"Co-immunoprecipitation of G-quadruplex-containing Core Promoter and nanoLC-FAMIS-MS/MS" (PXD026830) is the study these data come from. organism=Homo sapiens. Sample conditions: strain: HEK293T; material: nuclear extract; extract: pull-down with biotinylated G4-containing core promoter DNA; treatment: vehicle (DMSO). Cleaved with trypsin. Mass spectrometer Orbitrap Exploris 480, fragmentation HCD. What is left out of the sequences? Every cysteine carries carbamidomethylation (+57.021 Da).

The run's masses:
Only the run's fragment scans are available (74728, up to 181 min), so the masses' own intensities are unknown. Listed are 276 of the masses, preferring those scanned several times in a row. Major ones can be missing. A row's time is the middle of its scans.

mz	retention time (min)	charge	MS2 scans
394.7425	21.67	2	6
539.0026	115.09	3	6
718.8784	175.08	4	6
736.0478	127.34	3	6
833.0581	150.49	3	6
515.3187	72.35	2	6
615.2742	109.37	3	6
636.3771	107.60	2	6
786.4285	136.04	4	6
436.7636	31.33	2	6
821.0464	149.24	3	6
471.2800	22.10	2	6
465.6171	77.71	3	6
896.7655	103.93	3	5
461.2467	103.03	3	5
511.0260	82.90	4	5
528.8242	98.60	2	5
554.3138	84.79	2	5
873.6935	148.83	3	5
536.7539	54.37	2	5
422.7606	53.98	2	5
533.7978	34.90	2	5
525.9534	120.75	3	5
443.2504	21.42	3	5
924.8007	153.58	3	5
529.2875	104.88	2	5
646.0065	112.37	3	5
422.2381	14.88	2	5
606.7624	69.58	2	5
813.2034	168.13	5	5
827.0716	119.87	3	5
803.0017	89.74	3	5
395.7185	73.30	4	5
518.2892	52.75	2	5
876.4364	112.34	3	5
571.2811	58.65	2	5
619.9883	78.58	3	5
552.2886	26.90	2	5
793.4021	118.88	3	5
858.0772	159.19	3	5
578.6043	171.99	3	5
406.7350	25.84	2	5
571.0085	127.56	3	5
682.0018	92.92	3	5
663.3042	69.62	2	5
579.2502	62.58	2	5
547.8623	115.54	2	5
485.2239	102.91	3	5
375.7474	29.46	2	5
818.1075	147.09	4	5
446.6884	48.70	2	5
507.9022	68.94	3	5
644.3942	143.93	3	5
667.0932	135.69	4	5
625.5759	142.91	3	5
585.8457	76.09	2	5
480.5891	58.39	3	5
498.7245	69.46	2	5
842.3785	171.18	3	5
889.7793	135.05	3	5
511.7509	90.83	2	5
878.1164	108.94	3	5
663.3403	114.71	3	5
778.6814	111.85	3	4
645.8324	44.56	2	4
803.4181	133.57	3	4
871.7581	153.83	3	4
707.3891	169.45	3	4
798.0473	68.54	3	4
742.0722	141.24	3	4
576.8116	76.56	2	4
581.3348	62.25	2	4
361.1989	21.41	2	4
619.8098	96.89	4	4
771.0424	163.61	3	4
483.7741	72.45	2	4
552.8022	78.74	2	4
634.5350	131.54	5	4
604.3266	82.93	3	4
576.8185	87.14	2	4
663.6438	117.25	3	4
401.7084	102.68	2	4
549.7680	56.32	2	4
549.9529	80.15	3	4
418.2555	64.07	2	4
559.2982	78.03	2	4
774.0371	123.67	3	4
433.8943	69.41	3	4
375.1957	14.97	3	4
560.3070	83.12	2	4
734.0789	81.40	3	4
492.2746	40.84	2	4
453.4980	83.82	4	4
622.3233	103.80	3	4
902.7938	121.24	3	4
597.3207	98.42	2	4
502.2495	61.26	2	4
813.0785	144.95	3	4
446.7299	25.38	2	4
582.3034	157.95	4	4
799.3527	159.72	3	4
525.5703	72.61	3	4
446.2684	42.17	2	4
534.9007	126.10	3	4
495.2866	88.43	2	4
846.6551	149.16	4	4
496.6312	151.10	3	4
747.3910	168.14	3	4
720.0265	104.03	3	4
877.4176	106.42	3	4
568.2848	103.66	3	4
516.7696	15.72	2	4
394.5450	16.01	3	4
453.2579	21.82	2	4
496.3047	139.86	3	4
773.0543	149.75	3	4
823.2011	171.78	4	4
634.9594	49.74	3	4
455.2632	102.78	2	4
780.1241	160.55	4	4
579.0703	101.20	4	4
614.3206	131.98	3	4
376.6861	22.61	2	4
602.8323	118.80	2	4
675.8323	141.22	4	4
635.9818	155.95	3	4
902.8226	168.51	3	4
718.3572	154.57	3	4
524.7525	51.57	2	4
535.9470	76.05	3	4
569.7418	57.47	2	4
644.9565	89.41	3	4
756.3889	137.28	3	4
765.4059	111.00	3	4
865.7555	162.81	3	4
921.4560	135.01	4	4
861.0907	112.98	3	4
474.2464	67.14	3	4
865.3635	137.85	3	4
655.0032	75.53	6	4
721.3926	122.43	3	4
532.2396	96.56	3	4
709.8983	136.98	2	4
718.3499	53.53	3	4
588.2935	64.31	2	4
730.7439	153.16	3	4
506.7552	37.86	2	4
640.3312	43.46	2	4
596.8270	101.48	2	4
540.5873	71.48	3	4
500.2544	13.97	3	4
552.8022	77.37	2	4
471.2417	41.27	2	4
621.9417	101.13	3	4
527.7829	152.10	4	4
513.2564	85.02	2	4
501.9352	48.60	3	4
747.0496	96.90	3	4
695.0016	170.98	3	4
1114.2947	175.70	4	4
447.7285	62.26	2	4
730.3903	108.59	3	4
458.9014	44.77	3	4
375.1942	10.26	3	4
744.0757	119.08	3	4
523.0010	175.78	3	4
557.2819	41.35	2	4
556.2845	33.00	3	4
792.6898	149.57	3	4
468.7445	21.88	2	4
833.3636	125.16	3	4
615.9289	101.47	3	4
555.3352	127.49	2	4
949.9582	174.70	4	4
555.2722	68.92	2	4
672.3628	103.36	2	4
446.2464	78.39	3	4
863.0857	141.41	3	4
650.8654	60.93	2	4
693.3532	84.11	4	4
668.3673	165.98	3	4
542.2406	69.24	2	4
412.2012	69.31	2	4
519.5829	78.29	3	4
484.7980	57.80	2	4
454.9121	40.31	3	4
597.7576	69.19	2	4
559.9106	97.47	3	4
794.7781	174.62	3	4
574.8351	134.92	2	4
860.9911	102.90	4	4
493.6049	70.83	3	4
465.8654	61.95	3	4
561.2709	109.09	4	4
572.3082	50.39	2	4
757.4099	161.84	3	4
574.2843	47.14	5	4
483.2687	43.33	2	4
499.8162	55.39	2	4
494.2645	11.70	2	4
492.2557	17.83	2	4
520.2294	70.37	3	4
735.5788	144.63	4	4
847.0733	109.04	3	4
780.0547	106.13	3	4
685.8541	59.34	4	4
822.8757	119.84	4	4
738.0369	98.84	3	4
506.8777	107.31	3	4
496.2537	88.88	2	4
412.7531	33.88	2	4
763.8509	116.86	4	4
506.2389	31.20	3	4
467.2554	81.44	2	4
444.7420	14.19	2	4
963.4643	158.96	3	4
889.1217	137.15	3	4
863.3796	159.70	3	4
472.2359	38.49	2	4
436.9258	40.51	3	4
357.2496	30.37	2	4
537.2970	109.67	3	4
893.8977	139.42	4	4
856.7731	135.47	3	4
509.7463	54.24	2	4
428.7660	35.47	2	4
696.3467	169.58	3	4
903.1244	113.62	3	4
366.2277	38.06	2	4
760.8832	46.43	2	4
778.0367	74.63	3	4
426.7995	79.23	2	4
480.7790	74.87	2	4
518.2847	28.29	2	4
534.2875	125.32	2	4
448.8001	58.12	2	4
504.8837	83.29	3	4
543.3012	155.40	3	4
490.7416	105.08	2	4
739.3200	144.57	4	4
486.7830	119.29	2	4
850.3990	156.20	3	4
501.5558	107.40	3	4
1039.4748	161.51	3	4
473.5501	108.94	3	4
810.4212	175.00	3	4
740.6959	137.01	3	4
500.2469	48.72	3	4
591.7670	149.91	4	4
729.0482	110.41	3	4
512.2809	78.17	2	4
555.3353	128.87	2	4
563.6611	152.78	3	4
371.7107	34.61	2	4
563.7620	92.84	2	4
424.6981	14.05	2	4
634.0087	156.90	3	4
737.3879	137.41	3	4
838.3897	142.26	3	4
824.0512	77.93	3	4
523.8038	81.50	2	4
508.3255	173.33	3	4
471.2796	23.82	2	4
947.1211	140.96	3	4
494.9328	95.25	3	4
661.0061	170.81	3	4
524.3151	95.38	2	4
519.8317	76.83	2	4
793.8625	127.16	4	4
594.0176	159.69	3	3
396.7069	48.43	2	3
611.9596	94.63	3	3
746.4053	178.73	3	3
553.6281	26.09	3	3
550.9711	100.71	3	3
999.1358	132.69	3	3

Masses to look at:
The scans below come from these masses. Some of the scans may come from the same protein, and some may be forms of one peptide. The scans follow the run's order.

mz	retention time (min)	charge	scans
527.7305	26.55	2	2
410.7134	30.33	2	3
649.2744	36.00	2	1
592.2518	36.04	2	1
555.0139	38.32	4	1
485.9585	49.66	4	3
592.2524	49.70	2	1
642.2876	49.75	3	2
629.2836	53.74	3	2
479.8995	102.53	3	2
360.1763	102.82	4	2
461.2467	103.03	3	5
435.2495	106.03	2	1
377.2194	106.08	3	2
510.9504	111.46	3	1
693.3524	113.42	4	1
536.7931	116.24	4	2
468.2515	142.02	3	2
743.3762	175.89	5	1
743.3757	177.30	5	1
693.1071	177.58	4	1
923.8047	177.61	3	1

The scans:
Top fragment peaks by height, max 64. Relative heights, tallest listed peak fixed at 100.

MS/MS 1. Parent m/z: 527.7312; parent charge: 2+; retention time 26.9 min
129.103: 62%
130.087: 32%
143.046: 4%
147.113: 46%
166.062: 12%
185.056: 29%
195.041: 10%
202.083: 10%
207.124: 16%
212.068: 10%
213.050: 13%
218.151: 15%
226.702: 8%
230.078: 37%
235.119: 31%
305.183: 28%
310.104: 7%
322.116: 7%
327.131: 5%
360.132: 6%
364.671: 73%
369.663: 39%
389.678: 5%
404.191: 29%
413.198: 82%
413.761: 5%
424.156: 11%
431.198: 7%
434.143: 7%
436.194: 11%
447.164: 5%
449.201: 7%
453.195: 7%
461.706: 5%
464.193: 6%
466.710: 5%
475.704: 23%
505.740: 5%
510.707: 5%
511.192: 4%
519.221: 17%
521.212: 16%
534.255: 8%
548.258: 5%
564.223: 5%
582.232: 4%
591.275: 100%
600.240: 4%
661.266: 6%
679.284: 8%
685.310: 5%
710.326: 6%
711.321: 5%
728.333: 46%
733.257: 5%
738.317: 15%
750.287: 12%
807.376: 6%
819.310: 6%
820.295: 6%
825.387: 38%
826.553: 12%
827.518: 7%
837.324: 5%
Fragment assignments: y1 147.113; y2 218.151; y3 305.183; y5 534.255; y6 591.275; y7 728.333; y7 2+ 364.671; y8 825.387; y8 2+ 413.198; b2 230.078; b3 327.131; b4 464.193; b5 521.212; b7 750.287; y1-H2O 129.103; y1-NH3 130.087; y7-H2O 710.326; y8-H2O 807.376; y8-H2O 2+ 404.191; y9-NH3 2+ 461.706; b2-H2O 212.068; b2-NH3 213.050; b3-NH3 310.104; b4-NH3 447.164; b7-NH3 733.257; b8-H2O 819.310; b8-NH3 820.295; a2 202.083; a4 436.194; prec-NH3 2+ 519.221; int PH-CO 207.124; int PH 235.119; int HGND 424.156
Sequences that fit:
1. DNPHGNDSAK, probability 99%
Source protein: X-ray repair cross-complementing protein 6 (XRCC6, P12956)

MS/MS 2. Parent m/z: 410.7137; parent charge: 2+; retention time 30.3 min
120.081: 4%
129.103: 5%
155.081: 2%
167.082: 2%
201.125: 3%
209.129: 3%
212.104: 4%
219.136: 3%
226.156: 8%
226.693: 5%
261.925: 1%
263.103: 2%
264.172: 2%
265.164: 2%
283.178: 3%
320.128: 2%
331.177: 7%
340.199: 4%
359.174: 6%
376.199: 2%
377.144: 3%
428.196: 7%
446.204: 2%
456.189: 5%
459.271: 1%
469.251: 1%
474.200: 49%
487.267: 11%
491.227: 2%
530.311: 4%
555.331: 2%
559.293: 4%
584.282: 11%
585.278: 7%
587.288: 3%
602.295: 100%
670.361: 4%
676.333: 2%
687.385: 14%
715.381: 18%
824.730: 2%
Fragment assignments: y2 219.136; b2 226.156; b3 283.178; b4 340.199; b5 487.267; b6 602.295; b7 715.381; y2-H2O 201.125; b2-NH3 209.129; b3-H2O 265.164; b5-H2O 469.251; b6-H2O 584.282; a5 459.271; a7 687.385; int PG 155.081; int PGG 212.104; int FD 263.103; int GFD 320.128; int PGGF 359.174; int GGFD 377.144; int PGGFD 474.200; int PGGFDI 587.288; imm F 120.081
Sequences that fit:
1. KPGGFDIS, probability 99%
Source protein: X-ray repair cross-complementing protein 6 (XRCC6, P12956)

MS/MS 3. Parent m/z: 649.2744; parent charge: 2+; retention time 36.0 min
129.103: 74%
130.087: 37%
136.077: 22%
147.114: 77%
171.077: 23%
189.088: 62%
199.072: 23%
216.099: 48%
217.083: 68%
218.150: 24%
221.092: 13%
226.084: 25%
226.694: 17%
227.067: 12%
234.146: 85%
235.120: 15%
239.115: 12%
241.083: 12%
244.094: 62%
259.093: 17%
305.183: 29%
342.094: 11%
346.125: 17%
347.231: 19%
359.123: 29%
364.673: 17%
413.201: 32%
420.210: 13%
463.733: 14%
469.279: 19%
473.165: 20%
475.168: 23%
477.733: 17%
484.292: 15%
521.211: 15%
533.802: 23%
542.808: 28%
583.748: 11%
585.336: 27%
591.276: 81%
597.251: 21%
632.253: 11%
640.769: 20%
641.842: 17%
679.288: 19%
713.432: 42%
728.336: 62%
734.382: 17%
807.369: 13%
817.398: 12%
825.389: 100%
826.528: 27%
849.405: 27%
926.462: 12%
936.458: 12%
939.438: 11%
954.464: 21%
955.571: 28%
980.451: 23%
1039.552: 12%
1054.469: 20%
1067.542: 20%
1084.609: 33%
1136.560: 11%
Relative to scan 1, the neutral mass is about 243.09 Da heavier. The peaks in common include that scan's y1, y2, y3, y6, y7, y7 2+, y8 and y8 2+. Shifted by that mass: that scan's b2 to 473.165 (b4 here).
Fragment assignments: y1 147.114; y2 218.150; y3 305.183; y4 420.210; y6 591.276; y7 728.336; y7 2+ 364.673; y8 825.389; y8 2+ 413.201; y9 939.438; y10 1054.469; b2 244.094; b3 359.123; b4 473.165; y1-H2O 129.103; y1-NH3 130.087; y8-H2O 807.369; y11-NH3 2+ 583.748; b2-H2O 226.084; b2-NH3 227.067; b3-NH3 342.094; a2 216.099; prec-NH3 2+ 640.769; int PH 235.120; int PHGND 521.211
Sequences that fit:
1. NEDNPHGNDSAK, probability 99%
Source protein: X-ray repair cross-complementing protein 6 (XRCC6, P12956)

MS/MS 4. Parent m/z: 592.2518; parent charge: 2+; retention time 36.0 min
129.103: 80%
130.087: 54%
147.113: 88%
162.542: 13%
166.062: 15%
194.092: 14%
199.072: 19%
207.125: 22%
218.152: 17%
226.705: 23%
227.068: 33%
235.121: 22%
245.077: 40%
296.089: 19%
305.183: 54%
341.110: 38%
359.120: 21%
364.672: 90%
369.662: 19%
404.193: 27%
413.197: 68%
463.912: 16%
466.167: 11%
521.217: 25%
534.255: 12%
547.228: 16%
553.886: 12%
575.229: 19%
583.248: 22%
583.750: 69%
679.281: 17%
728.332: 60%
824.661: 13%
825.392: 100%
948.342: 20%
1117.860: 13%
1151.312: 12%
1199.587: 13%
Relative to scan 3, this peptide measures about 114.05 Da lighter. Shared peaks include that scan's y1, y2, y3, y7, y7 2+, y8 and y8 2+. Shifted by that mass: scan 3's b3 to 245.077 (b2 here), b4 to 359.120 (b3 here).
Fragment assignments: y1 147.113; y2 218.152; y3 305.183; y5 534.255; y7 728.332; y7 2+ 364.672; y8 825.392; y8 2+ 413.197; b2 245.077; b3 359.120; y1-H2O 129.103; y1-NH3 130.087; y8-H2O 2+ 404.193; b2-H2O 227.068; b3-H2O 341.110; b5-H2O 575.229; b9-H2O 948.342; prec-H2O 2+ 583.248; prec-NH3 2+ 583.750; int PH-CO 207.125; int PH 235.121
Sequences that fit:
1. EDNPHGNDSAK, probability 99%
Source protein: X-ray repair cross-complementing protein 6 (XRCC6, P12956)

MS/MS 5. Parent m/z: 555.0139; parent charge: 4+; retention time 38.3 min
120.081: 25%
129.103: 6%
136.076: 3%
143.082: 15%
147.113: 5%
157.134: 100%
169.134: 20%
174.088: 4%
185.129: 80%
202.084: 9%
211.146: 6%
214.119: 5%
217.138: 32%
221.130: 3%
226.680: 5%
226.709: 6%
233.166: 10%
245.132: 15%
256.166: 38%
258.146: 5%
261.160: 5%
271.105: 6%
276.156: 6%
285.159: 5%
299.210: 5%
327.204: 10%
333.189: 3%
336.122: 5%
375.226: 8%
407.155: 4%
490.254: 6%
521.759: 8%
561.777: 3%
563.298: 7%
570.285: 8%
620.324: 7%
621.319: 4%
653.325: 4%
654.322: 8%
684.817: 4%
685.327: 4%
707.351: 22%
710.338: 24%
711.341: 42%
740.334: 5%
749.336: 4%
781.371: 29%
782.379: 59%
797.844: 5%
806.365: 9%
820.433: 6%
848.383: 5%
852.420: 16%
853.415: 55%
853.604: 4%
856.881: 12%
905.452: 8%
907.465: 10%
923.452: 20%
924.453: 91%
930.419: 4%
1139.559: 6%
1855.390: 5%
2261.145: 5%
Fragment assignments: y3 333.189; y9 905.452; y10 2+ 521.759; y11 1139.559; y11 2+ 570.285; y13 2+ 684.817; y14 2+ 749.336; y15 2+ 806.365; y16 2+ 856.881; y17 2+ 930.419; b2 245.132; b12 2+ 685.327; y5-NH3 2+ 258.146; y11-NH3 2+ 561.777; y14-H2O 2+ 740.334; y15-NH3 2+ 797.844; y16-NH3 2+ 848.383; a2 217.138; imm F 120.081
Sequences that fit:
1. IMLFTNEDNPHGNDSAKASR, probability 99%
Source protein: X-ray repair cross-complementing protein 6 (XRCC6, P12956)
Apparently also in the isolation window: ALAAAGYDVEK (2+, m/z 554.29): y1 147.113; b2 185.129; b3 256.166; y2 276.156; b4 327.204; y3 375.226; y4 490.254; y6 710.338; y7 781.371; y9 923.452

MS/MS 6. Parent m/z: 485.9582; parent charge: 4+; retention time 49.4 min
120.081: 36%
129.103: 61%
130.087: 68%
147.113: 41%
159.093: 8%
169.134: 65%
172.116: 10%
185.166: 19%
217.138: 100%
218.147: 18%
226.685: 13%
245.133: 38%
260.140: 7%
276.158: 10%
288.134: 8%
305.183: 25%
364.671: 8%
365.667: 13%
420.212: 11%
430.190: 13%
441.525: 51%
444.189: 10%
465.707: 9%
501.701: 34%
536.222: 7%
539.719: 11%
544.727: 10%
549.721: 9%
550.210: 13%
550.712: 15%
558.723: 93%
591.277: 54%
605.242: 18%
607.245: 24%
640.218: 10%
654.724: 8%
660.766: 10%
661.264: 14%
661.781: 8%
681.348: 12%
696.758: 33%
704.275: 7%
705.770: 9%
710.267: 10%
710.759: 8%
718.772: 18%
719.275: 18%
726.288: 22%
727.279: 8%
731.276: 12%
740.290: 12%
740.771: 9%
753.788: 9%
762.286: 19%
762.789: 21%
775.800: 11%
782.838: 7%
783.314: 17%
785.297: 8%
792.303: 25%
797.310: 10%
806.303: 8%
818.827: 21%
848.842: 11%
Against scan 5, this peptide measures about 276.22 Da lighter. The peaks in common include scan 5's b2. Shifted by that mass, divided by the ion's charge: scan 5's y16 2+ to 718.772 (y13 2+ here), y17 2+ to 792.303 (y14 2+ here).
Fragment assignments: y1 147.113; y2 218.147; y3 305.183; y4 420.212; y6 591.277; y7 2+ 364.671; y13 2+ 718.772; y14 2+ 792.303; y15 2+ 848.842; b2 245.133; b14 2+ 818.827; y1-H2O 129.103; y1-NH3 130.087; y13-NH3 2+ 710.267; y14-H2O 2+ 783.314; a2 217.138; imm F 120.081; y13 2+ M+1 719.275
Sequences that fit:
1. IMLFTNEDNPHGNDSAK, carrying a calcium ion in place of two protons (+37.947 Da) at an undetermined site, probability 90%
Source protein: X-ray repair cross-complementing protein 6 (XRCC6, P12956)

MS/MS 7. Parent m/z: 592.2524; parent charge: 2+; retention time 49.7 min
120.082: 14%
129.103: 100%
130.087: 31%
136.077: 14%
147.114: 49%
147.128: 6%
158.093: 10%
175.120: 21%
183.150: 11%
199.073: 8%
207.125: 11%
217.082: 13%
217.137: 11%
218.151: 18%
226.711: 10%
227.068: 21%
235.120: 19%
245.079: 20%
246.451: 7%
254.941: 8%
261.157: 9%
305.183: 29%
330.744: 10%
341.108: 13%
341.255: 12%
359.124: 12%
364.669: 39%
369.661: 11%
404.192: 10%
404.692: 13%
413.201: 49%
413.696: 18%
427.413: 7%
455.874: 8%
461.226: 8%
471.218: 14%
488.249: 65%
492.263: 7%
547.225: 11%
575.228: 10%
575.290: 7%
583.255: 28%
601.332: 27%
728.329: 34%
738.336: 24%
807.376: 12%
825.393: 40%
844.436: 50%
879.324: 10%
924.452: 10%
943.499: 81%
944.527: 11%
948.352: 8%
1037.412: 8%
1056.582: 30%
The same precursor as scan 4, but 14 min later. Recurring here: scan 4's b3, y1, y2, y3, y7, y7 2+, y8 and y8 2+.
Fragment assignments: y1 147.114; y2 218.151; y3 305.183; y7 728.329; y7 2+ 364.669; y8 825.393; y8 2+ 413.201; b2 245.079; b3 359.124; b8 879.324; b10 1037.412; y1-H2O 129.103; y1-NH3 130.087; y8-H2O 807.376; y8-H2O 2+ 404.192; y8-NH3 2+ 404.692; b2-H2O 227.068; b3-H2O 341.108; b5-H2O 575.228; b9-H2O 948.352; a2 217.082; prec-H2O 2+ 583.255
Sequences that fit:
1. EDNPHGNDSAK, probability 99%
Source protein: X-ray repair cross-complementing protein 6 (XRCC6, P12956)

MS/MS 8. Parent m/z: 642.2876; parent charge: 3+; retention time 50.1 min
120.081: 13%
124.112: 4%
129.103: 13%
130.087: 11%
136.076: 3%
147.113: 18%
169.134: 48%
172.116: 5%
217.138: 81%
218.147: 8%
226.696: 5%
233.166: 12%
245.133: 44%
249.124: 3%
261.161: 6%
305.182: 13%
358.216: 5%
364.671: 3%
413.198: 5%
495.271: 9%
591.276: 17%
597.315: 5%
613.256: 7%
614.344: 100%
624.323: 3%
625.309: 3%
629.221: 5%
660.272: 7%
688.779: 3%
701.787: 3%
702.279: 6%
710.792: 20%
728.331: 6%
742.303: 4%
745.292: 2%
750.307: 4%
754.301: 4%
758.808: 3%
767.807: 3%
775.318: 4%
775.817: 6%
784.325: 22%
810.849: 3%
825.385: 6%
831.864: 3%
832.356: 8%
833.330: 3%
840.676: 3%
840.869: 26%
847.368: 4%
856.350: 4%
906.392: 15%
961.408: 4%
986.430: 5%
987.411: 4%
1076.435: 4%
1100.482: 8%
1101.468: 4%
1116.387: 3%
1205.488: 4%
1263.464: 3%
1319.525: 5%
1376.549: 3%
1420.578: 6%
Relative to scan 6, this peptide measures about 15.96 Da lighter. The peaks in common include that scan's b2, y1, y2, y3, y6 and y7 2+. Moved by the same mass, divided by the ion's charge: that scan's b14 2+ to 810.849, y13 2+ to 710.792, y14 2+ to 784.325, y15 2+ to 840.869.
Fragment assignments: y1 147.113; y2 218.147; y3 305.182; y6 591.276; y7 728.331; y7 2+ 364.671; y8 825.385; y8 2+ 413.198; y10 1076.435; y11 1205.488; y12 1319.525; y12 2+ 660.272; y13 1420.578; y13 2+ 710.792; y14 2+ 784.325; y15 2+ 840.869; y16 2+ 906.392; b2 245.133; b3 358.216; b8 986.430; b9 1100.482; b14 2+ 810.849; y1-H2O 129.103; y1-NH3 130.087; y13-H2O 2+ 701.787; y13-NH3 2+ 702.279; y14-H2O 2+ 775.318; y14-NH3 2+ 775.817; y15-H2O 2+ 831.864; y15-NH3 2+ 832.356; a2 217.138; int LF-CO 233.166; int FT 249.124; int LF 261.161; imm F 120.081
Sequences that fit:
1. IMLFTNEDNPHGNDSAK + a sodium ion in place of a proton (+21.982 Da) (site open), probability 90%
Source protein: X-ray repair cross-complementing protein 6 (XRCC6, P12956)

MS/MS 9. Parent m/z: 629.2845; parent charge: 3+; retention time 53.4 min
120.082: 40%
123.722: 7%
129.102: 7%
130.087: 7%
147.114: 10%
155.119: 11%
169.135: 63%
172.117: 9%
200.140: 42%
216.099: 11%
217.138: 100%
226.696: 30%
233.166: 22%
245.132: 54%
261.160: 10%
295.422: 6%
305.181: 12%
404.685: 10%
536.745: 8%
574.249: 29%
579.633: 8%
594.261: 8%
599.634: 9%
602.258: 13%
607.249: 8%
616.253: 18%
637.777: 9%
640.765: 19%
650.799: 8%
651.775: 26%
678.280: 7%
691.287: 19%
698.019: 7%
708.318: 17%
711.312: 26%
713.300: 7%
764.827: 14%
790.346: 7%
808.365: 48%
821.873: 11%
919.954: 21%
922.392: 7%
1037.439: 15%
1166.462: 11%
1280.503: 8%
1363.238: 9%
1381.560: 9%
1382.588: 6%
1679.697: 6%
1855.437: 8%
Compared with scan 8, the neutral mass is about 39.01 Da lighter. Shared peaks include scan 8's b2, y1 and y3. Moved by the same mass, divided by the ion's charge: scan 8's y10 to 1037.439, y11 to 1166.462, y12 to 1280.503, y12 2+ to 640.765, y13 to 1381.560.
Fragment assignments: y1 147.114; y3 305.181; y6 574.249; y7 711.312; y8 808.365; y8 2+ 404.685; y9 922.392; y10 1037.439; y11 1166.462; y12 1280.503; y12 2+ 640.765; y13 1381.560; y13 2+ 691.287; y14 2+ 764.827; b2 245.132; y1-H2O 129.102; y1-NH3 130.087; y2-H2O 200.140; y8-H2O 790.346; a2 217.138; int TN 216.099; int LF-CO 233.166; int LF 261.160; imm F 120.082
Sequences that fit:
1. IMLFTNEDNPHGN[Ammonia-loss]DSAK, probability 70%
2. something else, probability 30%
Source protein: X-ray repair cross-complementing protein 6 (XRCC6, P12956), if the peptide is right

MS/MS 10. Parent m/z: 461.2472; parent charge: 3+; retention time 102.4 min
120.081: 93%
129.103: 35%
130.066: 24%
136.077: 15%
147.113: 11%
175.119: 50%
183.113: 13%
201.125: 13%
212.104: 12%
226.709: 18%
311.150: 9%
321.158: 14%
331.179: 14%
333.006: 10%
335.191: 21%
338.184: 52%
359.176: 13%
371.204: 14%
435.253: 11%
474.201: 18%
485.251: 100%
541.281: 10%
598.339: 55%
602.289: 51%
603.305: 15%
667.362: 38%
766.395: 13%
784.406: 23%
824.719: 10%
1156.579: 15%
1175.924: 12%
Fragment assignments: y1 175.119; y2 338.184; y3 485.251; y4 598.339; y5 667.362; y10 1156.579; b6 602.289; b8 784.406; y2-NH3 321.158; y9-H2O 2+ 541.281; b8-H2O 766.395; int IS[Dehydrated] 183.113; int PGG 212.104; int PGGFD 474.201; imm F 120.081; imm Y 136.077
Sequences that fit:
1. KPGGFDIS[Dehydrated]LFYR, probability 90%
Source protein: X-ray repair cross-complementing protein 6 (XRCC6, P12956)

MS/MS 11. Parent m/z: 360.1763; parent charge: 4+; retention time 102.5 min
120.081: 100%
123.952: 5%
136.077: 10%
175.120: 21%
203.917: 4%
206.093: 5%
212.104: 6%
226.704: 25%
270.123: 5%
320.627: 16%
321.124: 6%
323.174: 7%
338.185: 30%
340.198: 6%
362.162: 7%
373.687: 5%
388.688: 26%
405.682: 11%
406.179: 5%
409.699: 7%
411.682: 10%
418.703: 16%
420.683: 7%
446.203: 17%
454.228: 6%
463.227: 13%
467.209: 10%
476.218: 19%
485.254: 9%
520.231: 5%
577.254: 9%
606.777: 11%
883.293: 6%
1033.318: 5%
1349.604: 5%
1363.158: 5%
Against scan 10, the neutral mass is about 55.96 Da heavier. Shared peaks include scan 10's y1, y2 and y3.
Fragment assignments: y1 175.120; y2 338.185; y3 485.254; y7 2+ 476.218; y10 2+ 606.777; b4 340.198; b6 2+ 320.627; b8 2+ 420.683; y7-H2O 2+ 467.209; b4-NH3 323.174; b8-H2O 2+ 411.682; int PGG 212.104; imm F 120.081; imm Y 136.077
Sequences that fit:
1. KPGGFDISLFYR plus a calcium ion in place of two protons (+37.947 Da), site not determined, probability 90%
Source protein: X-ray repair cross-complementing protein 6 (XRCC6, P12956)

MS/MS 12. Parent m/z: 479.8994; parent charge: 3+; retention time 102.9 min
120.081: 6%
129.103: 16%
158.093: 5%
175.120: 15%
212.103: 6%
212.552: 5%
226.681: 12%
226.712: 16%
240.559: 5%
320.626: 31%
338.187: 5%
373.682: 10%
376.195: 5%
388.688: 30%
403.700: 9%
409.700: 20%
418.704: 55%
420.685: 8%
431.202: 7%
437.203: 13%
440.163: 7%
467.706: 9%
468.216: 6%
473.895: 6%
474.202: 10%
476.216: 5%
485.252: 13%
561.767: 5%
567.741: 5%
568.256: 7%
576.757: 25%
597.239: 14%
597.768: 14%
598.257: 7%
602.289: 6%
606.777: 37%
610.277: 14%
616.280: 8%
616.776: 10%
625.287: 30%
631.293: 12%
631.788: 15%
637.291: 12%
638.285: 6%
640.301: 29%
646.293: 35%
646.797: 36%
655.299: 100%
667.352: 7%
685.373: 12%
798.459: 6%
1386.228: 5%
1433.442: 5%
Same neutral mass as scan 11, in a different charge state and at about the same time. Shared peaks include that scan's b6 2+, b8 2+, y1, y2, y3, y7 2+ and y10 2+.
Fragment assignments: y1 175.120; y2 338.187; y3 485.252; y5 685.373; y6 798.459; y7 2+ 476.216; y10 2+ 606.777; y11 2+ 655.299; y11 3+ 437.203; b6 2+ 320.626; b8 2+ 420.685; y1-NH3 158.093; y5-H2O 667.352; y7-NH3 2+ 467.706; y10-H2O 2+ 597.768; y10-NH3 2+ 598.257; y11-H2O 2+ 646.293; y11-NH3 2+ 646.797; b9-H2O 2+ 468.216; prec-H2O 3+ 473.895; int PGG 212.103; imm F 120.081
Sequences that fit:
1. KPGGFDISLFYR plus a calcium ion in place of two protons (+37.947 Da), site not determined, probability 90%
Source protein: X-ray repair cross-complementing protein 6 (XRCC6, P12956)

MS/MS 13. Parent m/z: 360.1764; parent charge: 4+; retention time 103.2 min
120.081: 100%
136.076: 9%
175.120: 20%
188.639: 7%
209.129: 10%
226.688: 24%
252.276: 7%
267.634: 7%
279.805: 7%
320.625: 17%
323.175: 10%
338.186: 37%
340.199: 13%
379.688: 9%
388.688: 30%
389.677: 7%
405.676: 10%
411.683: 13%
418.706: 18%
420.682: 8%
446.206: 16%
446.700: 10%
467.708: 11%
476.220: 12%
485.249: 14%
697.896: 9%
Same neutral mass as scan 12, in a different charge state and at about the same time. Shared peaks include scan 12's b6 2+, b8 2+, y1, y2, y3 and y7 2+.
Fragment assignments: y1 175.120; y2 338.186; y3 485.249; y7 2+ 476.220; b4 340.199; b6 2+ 320.625; b8 2+ 420.682; y7-NH3 2+ 467.708; b2-NH3 209.129; b4-NH3 323.175; b8-H2O 2+ 411.683; imm F 120.081; imm Y 136.076
Sequences that fit:
1. KPGGFDISLFYR with a calcium ion in place of two protons (+37.947 Da) (unlocalised), probability 90%
Source protein: X-ray repair cross-complementing protein 6 (XRCC6, P12956)

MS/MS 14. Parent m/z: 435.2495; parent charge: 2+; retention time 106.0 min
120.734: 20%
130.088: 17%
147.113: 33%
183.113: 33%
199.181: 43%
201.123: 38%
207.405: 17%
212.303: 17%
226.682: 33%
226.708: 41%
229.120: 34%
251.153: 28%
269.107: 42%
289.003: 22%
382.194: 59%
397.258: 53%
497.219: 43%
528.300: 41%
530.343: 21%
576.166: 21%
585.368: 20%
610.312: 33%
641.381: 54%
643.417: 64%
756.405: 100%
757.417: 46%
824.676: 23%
Fragment assignments: y1 147.113; y3 397.258; y4 528.300; y5 641.381; y6 756.405; b2 229.120; b5 610.312; y1-NH3 130.088; a2 201.123; int HL 251.153; int MH 269.107; int LMH 382.194; int DLMH 497.219
Sequences that fit:
1. LDLMHLK, probability 99%
Source protein: X-ray repair cross-complementing protein 6 (XRCC6, P12956)

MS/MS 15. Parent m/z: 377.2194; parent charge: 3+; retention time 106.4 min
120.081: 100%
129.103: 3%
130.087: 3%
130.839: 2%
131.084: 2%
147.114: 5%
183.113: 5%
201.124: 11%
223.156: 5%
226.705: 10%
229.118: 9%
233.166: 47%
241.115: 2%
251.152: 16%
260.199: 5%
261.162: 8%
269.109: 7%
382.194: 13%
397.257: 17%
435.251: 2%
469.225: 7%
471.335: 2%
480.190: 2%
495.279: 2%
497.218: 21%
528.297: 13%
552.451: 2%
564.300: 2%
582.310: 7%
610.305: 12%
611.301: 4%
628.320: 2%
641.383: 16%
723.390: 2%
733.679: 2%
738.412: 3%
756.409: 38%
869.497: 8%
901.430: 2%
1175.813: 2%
Against scan 14, this peptide measures about 260.15 Da heavier. The peaks in common include that scan's y1, y3, y4, y5 and y6.
Fragment assignments: y1 147.114; y2 260.199; y3 397.257; y4 528.297; y5 641.383; y6 756.409; y7 869.497; y7 2+ 435.251; b2 261.162; y1-H2O 129.103; y1-NH3 130.087; a2 233.166; int LD-CO 201.124; int HL-CO 223.156; int LD 229.118; int MH-CO 241.115; int HL 251.152; int MH 269.109; int LMH 382.194; int LMHL 495.279; int DLMH 497.218; imm F 120.081
Sequences that fit:
1. IFLDLMHLK, probability 99%
Source protein: X-ray repair cross-complementing protein 6 (XRCC6, P12956)

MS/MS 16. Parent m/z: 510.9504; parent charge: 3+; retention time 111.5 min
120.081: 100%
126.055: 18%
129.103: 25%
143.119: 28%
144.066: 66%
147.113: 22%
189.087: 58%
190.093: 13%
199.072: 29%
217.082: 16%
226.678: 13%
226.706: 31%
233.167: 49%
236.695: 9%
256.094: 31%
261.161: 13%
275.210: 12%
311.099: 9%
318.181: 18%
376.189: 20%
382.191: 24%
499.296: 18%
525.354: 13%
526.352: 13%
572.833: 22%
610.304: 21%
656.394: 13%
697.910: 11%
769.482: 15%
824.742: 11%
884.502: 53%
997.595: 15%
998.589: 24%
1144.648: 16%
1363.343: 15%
Fragment assignments: y1 147.113; y2 275.210; y4 525.354; y5 656.394; y6 769.482; y7 884.502; y8 997.595; y8 2+ 499.296; y9 1144.648; y9 2+ 572.833; b2 217.082; y1-H2O 129.103; b2-H2O 199.072; b3-H2O 256.094; a2 189.087; int IF-CO 233.167; int IF 261.161; int GIF 318.181; int FLD 376.189; int LMH 382.191; imm F 120.081
Sequences that fit:
1. DTGIFLDLMHLKK, probability 99%
Source protein: X-ray repair cross-complementing protein 6 (XRCC6, P12956)

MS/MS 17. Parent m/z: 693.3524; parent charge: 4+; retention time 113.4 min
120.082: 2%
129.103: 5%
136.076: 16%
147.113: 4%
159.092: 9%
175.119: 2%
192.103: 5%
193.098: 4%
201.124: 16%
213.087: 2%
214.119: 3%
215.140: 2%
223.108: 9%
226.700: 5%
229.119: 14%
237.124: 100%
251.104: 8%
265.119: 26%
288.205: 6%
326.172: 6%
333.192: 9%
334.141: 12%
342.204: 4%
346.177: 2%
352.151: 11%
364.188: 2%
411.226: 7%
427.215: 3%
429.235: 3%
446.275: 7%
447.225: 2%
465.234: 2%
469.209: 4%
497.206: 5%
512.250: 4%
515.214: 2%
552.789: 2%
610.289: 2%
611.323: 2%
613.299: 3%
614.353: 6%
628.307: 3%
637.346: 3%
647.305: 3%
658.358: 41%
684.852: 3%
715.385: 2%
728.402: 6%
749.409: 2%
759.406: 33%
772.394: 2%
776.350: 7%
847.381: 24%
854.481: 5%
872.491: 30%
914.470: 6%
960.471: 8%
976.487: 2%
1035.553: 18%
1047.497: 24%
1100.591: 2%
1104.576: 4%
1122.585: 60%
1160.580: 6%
Fragment assignments: y1 175.119; y2 288.205; y5 647.305; y6 776.350; y7 847.381; y8 960.471; y9 1047.497; y10 1160.580; y11 2+ 637.346; b7 715.385; imm F 120.082; imm Y 136.076
Sequences that fit:
1. KPGGFDISLFYRDIISIAEDEDLR as its M+1 isotope, probability 90%
Source protein: X-ray repair cross-complementing protein 6 (XRCC6, P12956)

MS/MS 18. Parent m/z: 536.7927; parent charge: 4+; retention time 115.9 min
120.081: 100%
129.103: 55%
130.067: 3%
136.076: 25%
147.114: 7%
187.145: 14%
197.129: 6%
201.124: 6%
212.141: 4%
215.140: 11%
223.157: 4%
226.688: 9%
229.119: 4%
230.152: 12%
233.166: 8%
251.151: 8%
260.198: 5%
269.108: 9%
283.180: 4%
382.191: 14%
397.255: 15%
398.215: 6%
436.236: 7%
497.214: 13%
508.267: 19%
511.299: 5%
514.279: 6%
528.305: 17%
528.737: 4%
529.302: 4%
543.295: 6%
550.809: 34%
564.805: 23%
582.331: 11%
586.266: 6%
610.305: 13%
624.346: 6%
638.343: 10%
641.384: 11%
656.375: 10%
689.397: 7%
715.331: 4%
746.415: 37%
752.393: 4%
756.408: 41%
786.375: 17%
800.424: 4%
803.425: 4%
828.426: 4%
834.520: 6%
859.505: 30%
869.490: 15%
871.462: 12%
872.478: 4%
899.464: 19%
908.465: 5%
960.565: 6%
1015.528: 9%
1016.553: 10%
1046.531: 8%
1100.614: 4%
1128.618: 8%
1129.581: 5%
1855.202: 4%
Against scan 15, this peptide measures about 1014.51 Da heavier. Recurring here: scan 15's y1, y2, y3, y4, y5, y6 and y7.
Fragment assignments: y1 147.114; y2 260.198; y3 397.255; y4 528.305; y5 641.384; y6 756.408; y7 869.490; y8 1016.553; b2 230.152; b10 1015.528; b10 2+ 508.267; b11 1128.618; b11 2+ 564.805; b12 2+ 638.343; b14 2+ 752.393; y1-H2O 129.103; y5-NH3 624.346; b2-H2O 212.141; b3-H2O 283.180; b15-NH3 2+ 800.424; a11 1100.614; int DL-CO 201.124; int HL-CO 223.157; int DL 229.119; int HL 251.151; int MH 269.108; int LMH 382.191; imm F 120.081
Sequences that fit:
1. TKAGDLRDTGIFLDLMHLK, probability 99%
Source protein: X-ray repair cross-complementing protein 6 (XRCC6, P12956)

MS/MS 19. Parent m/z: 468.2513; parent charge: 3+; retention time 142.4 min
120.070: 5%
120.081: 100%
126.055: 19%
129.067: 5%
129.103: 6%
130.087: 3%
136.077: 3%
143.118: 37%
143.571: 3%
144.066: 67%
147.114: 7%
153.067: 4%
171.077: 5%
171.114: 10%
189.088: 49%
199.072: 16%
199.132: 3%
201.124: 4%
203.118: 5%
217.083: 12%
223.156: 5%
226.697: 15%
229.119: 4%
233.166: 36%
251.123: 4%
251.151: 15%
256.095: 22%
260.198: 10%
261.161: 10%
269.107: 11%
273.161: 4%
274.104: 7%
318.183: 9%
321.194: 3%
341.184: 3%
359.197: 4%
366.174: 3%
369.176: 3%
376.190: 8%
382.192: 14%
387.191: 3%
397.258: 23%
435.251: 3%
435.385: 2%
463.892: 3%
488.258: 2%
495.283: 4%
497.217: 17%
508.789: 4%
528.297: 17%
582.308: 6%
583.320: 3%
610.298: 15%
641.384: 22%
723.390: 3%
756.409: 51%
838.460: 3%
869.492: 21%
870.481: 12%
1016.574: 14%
Compared with scan 16, the neutral mass is about 128.10 Da lighter. The peaks in common include scan 16's b2 and y1. Moved by the same mass: scan 16's y4 to 397.258 (y3 here), y5 to 528.297 (y4 here), y6 to 641.384 (y5 here), y7 to 756.409 (y6 here), y8 to 869.492 (y7 here).
Fragment assignments: y1 147.114; y2 260.198; y3 397.258; y3 2+ 199.132; y4 528.297; y5 641.384; y5 2+ 321.194; y6 756.409; y7 869.492; y7 2+ 435.251; y8 1016.574; y8 2+ 508.789; b2 217.083; b3 274.104; b4 387.191; y1-H2O 129.103; y1-NH3 130.087; b2-H2O 199.072; b3-H2O 256.095; b4-H2O 369.176; a2 189.088; a4 359.197; int GI-CO 143.118; int GI 171.114; int LD-CO 201.124; int HL-CO 223.156; int LD 229.119; int IF-CO 233.166; int HL 251.151; int IF 261.161; int MH 269.107; int GIF 318.183; int FLD 376.190; int LMH 382.192; int DLMH 497.217; imm F 120.081
Sequences that fit:
1. DTGIFLDLMHLK, probability 99%
Source protein: X-ray repair cross-complementing protein 6 (XRCC6, P12956)

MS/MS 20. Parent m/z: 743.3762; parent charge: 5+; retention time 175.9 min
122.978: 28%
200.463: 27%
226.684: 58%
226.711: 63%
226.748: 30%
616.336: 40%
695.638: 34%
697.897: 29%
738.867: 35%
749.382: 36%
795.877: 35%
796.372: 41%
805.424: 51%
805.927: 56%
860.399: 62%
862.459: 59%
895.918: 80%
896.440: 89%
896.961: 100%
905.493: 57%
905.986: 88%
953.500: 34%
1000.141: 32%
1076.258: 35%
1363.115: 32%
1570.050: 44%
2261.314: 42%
Fragment assignments: y10 2+ 616.336; y13 2+ 795.877; y14 2+ 860.399; y15 2+ 895.918; b14 2+ 805.424; b16 2+ 905.493; b16-NH3 2+ 896.961; y13 2+ M+1 796.372; b14 2+ M+1 805.927; b16 2+ M+1 905.986
Sequences that fit:
1. KPGGFDISLFYRDIISIAEDEDLRVHFEESSK, probability 60%
2. something else, probability 40%
Source protein: X-ray repair cross-complementing protein 6 (XRCC6, P12956), if the peptide is right

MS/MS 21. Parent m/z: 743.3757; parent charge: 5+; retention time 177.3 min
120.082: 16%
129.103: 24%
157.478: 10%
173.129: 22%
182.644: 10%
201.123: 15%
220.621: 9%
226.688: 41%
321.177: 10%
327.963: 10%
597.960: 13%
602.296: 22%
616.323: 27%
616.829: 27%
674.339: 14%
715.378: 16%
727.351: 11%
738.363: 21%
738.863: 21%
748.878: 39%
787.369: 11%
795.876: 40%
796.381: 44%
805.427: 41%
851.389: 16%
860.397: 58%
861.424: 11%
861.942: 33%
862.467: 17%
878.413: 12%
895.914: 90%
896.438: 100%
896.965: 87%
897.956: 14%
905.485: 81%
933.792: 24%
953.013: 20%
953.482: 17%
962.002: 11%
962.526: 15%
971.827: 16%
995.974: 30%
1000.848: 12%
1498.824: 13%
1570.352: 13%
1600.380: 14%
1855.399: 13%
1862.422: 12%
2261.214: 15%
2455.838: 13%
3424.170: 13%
Fragment assignments: y3 321.177; y10 2+ 616.323; y12 2+ 738.363; y13 2+ 795.876; y14 2+ 860.397; y15 2+ 895.914; y17 2+ 995.974; b6 602.296; b7 715.378; b13 2+ 748.878; b14 2+ 805.427; b16 2+ 905.485; y1-H2O 129.103; y13-NH3 2+ 787.369; y14-H2O 2+ 851.389; b16-NH3 2+ 896.965; b17-H2O 2+ 953.013; int IS-CO 173.129; int IS 201.123; imm F 120.082; y10 2+ M+1 616.829; y12 2+ M+1 738.863; y13 2+ M+1 796.381
Sequences that fit:
1. KPGGFDISLFYRDIISIAEDEDLRVHFEESSK, probability 90%
Source protein: X-ray repair cross-complementing protein 6 (XRCC6, P12956)

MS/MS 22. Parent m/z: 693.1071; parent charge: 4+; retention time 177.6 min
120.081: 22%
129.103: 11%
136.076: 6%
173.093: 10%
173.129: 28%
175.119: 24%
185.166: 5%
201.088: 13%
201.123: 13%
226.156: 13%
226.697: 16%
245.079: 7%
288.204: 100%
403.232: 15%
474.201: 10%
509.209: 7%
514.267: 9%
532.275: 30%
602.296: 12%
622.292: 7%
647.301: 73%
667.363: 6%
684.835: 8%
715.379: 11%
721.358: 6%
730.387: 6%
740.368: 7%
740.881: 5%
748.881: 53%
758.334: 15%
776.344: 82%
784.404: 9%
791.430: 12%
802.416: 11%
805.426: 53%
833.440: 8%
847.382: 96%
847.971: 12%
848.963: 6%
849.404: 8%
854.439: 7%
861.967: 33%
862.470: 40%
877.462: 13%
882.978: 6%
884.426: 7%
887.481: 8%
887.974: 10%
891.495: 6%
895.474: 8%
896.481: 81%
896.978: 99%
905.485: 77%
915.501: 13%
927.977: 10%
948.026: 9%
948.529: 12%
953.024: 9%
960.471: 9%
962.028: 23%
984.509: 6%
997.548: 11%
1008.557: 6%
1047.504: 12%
Compared with scan 21, this peptide measures about 943.44 Da lighter. The peaks in common include that scan's b6, b7, b13 2+, b14 2+ and b16 2+.
Fragment assignments: y1 175.119; y2 288.204; y3 403.232; y4 532.275; y5 647.301; y6 776.344; y7 847.382; y8 960.471; y9 1047.504; y14 2+ 854.439; y15 2+ 927.977; y16 2+ 984.509; b2 226.156; b6 602.296; b7 715.379; b8 802.416; b9 915.501; b13 2+ 748.881; b14 2+ 805.426; b15 2+ 861.967; b16 2+ 905.485; b17 2+ 962.028; b18 2+ 997.548; y4-H2O 514.267; y6-H2O 758.334; b8-H2O 784.404; b13-NH3 2+ 740.368; b16-H2O 2+ 896.481; b16-NH3 2+ 896.978; b17-H2O 2+ 953.024; int AE-CO 173.093; int IS-CO 173.129; int AE 201.088; int IS 201.123; int ED 245.079; int PGGFD 474.201; imm F 120.081; imm Y 136.076; b15 2+ M+1 862.470
Sequences that fit:
1. KPGGFDISLFYRDIISIAEDEDLR, probability 99%
Source protein: X-ray repair cross-complementing protein 6 (XRCC6, P12956)

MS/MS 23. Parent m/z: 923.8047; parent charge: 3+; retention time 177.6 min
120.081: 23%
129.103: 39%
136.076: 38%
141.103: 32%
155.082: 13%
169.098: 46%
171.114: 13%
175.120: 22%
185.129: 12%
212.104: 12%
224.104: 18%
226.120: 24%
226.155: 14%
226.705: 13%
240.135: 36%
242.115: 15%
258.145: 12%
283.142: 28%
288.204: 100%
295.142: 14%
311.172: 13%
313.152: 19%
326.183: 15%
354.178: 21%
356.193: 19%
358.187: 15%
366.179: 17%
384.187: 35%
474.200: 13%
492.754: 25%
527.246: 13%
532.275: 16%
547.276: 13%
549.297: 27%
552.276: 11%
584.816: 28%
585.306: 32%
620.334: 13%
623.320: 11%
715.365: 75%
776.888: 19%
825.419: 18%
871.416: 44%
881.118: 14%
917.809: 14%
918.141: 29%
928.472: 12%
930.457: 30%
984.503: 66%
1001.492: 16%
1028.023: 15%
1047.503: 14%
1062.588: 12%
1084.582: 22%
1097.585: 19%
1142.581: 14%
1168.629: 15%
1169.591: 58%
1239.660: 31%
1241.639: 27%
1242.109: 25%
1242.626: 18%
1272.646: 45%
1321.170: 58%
The same neutral mass as scan 22, at another charge and at about the same time. Recurring here: scan 22's b2, b7, y1, y2, y4, y9 and y16 2+.
Fragment assignments: y1 175.120; y2 288.204; y4 532.275; y9 1047.503; y16 2+ 984.503; y17 2+ 1028.023; y18 2+ 1084.582; y22 2+ 1272.646; y23 2+ 1321.170; y23 3+ 881.118; b2 226.155; b7 715.365; b7 2+ 358.187; y10-H2O 1142.581; prec-H2O 3+ 917.809; prec-NH3 3+ 918.141; int PGG 212.104; int PGGFD 474.200; imm F 120.081; imm Y 136.076
Sequences that fit:
1. KPGGFDISLFYRDIISIAEDEDLR, probability 90%
Source protein: X-ray repair cross-complementing protein 6 (XRCC6, P12956)

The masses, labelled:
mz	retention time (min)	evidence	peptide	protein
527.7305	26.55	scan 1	DNPHGNDSAK	XRCC6
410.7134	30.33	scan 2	KPGGFDIS	XRCC6
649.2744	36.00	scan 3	NEDNPHGNDSAK	XRCC6
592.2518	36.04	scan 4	EDNPHGNDSAK	XRCC6
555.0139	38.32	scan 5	IMLFTNEDNPHGNDSAKASR	XRCC6
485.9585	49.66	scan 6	IMLFTNEDNPHGNDSAK + a calcium ion in place of two protons (+37.947 Da) (site open)	XRCC6
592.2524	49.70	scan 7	EDNPHGNDSAK	XRCC6
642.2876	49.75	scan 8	IMLFTNEDNPHGNDSAK, carrying a sodium ion in place of a proton (+21.982 Da) at an undetermined site	XRCC6
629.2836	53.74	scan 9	IMLFTNEDNPHGN[Ammonia-loss]DSAK (uncertain)	XRCC6, if the peptide is right
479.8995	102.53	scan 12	KPGGFDISLFYR with a calcium ion in place of two protons (+37.947 Da); the site is not settled	XRCC6
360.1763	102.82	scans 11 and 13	KPGGFDISLFYR, carrying a calcium ion in place of two protons (+37.947 Da) at an undetermined site	XRCC6
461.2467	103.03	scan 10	KPGGFDIS[Dehydrated]LFYR	XRCC6
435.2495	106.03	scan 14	LDLMHLK	XRCC6
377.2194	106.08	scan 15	IFLDLMHLK	XRCC6
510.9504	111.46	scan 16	DTGIFLDLMHLKK	XRCC6
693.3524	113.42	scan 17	KPGGFDISLFYRDIISIAEDEDLR as its M+1 isotope	XRCC6
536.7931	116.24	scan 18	TKAGDLRDTGIFLDLMHLK	XRCC6
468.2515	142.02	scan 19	DTGIFLDLMHLK	XRCC6
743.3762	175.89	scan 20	KPGGFDISLFYRDIISIAEDEDLRVHFEESSK (uncertain)	XRCC6, if the peptide is right
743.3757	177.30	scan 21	KPGGFDISLFYRDIISIAEDEDLRVHFEESSK	XRCC6
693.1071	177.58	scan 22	KPGGFDISLFYRDIISIAEDEDLR	XRCC6
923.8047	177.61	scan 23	KPGGFDISLFYRDIISIAEDEDLR	XRCC6

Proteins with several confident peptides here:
- Scans 1, 2, 3, 4, 5, 6, 7, 8, 10, 11, 12, 13, 14, 15, 16, 17, 18, 19, 21, 22 and 23: 14 peptides of X-ray repair cross-complementing protein 6 (XRCC6, P12956). These scans cover residues 166-185 and 188-238 of its 609 residues. Scans 9 and 20 may belong here too.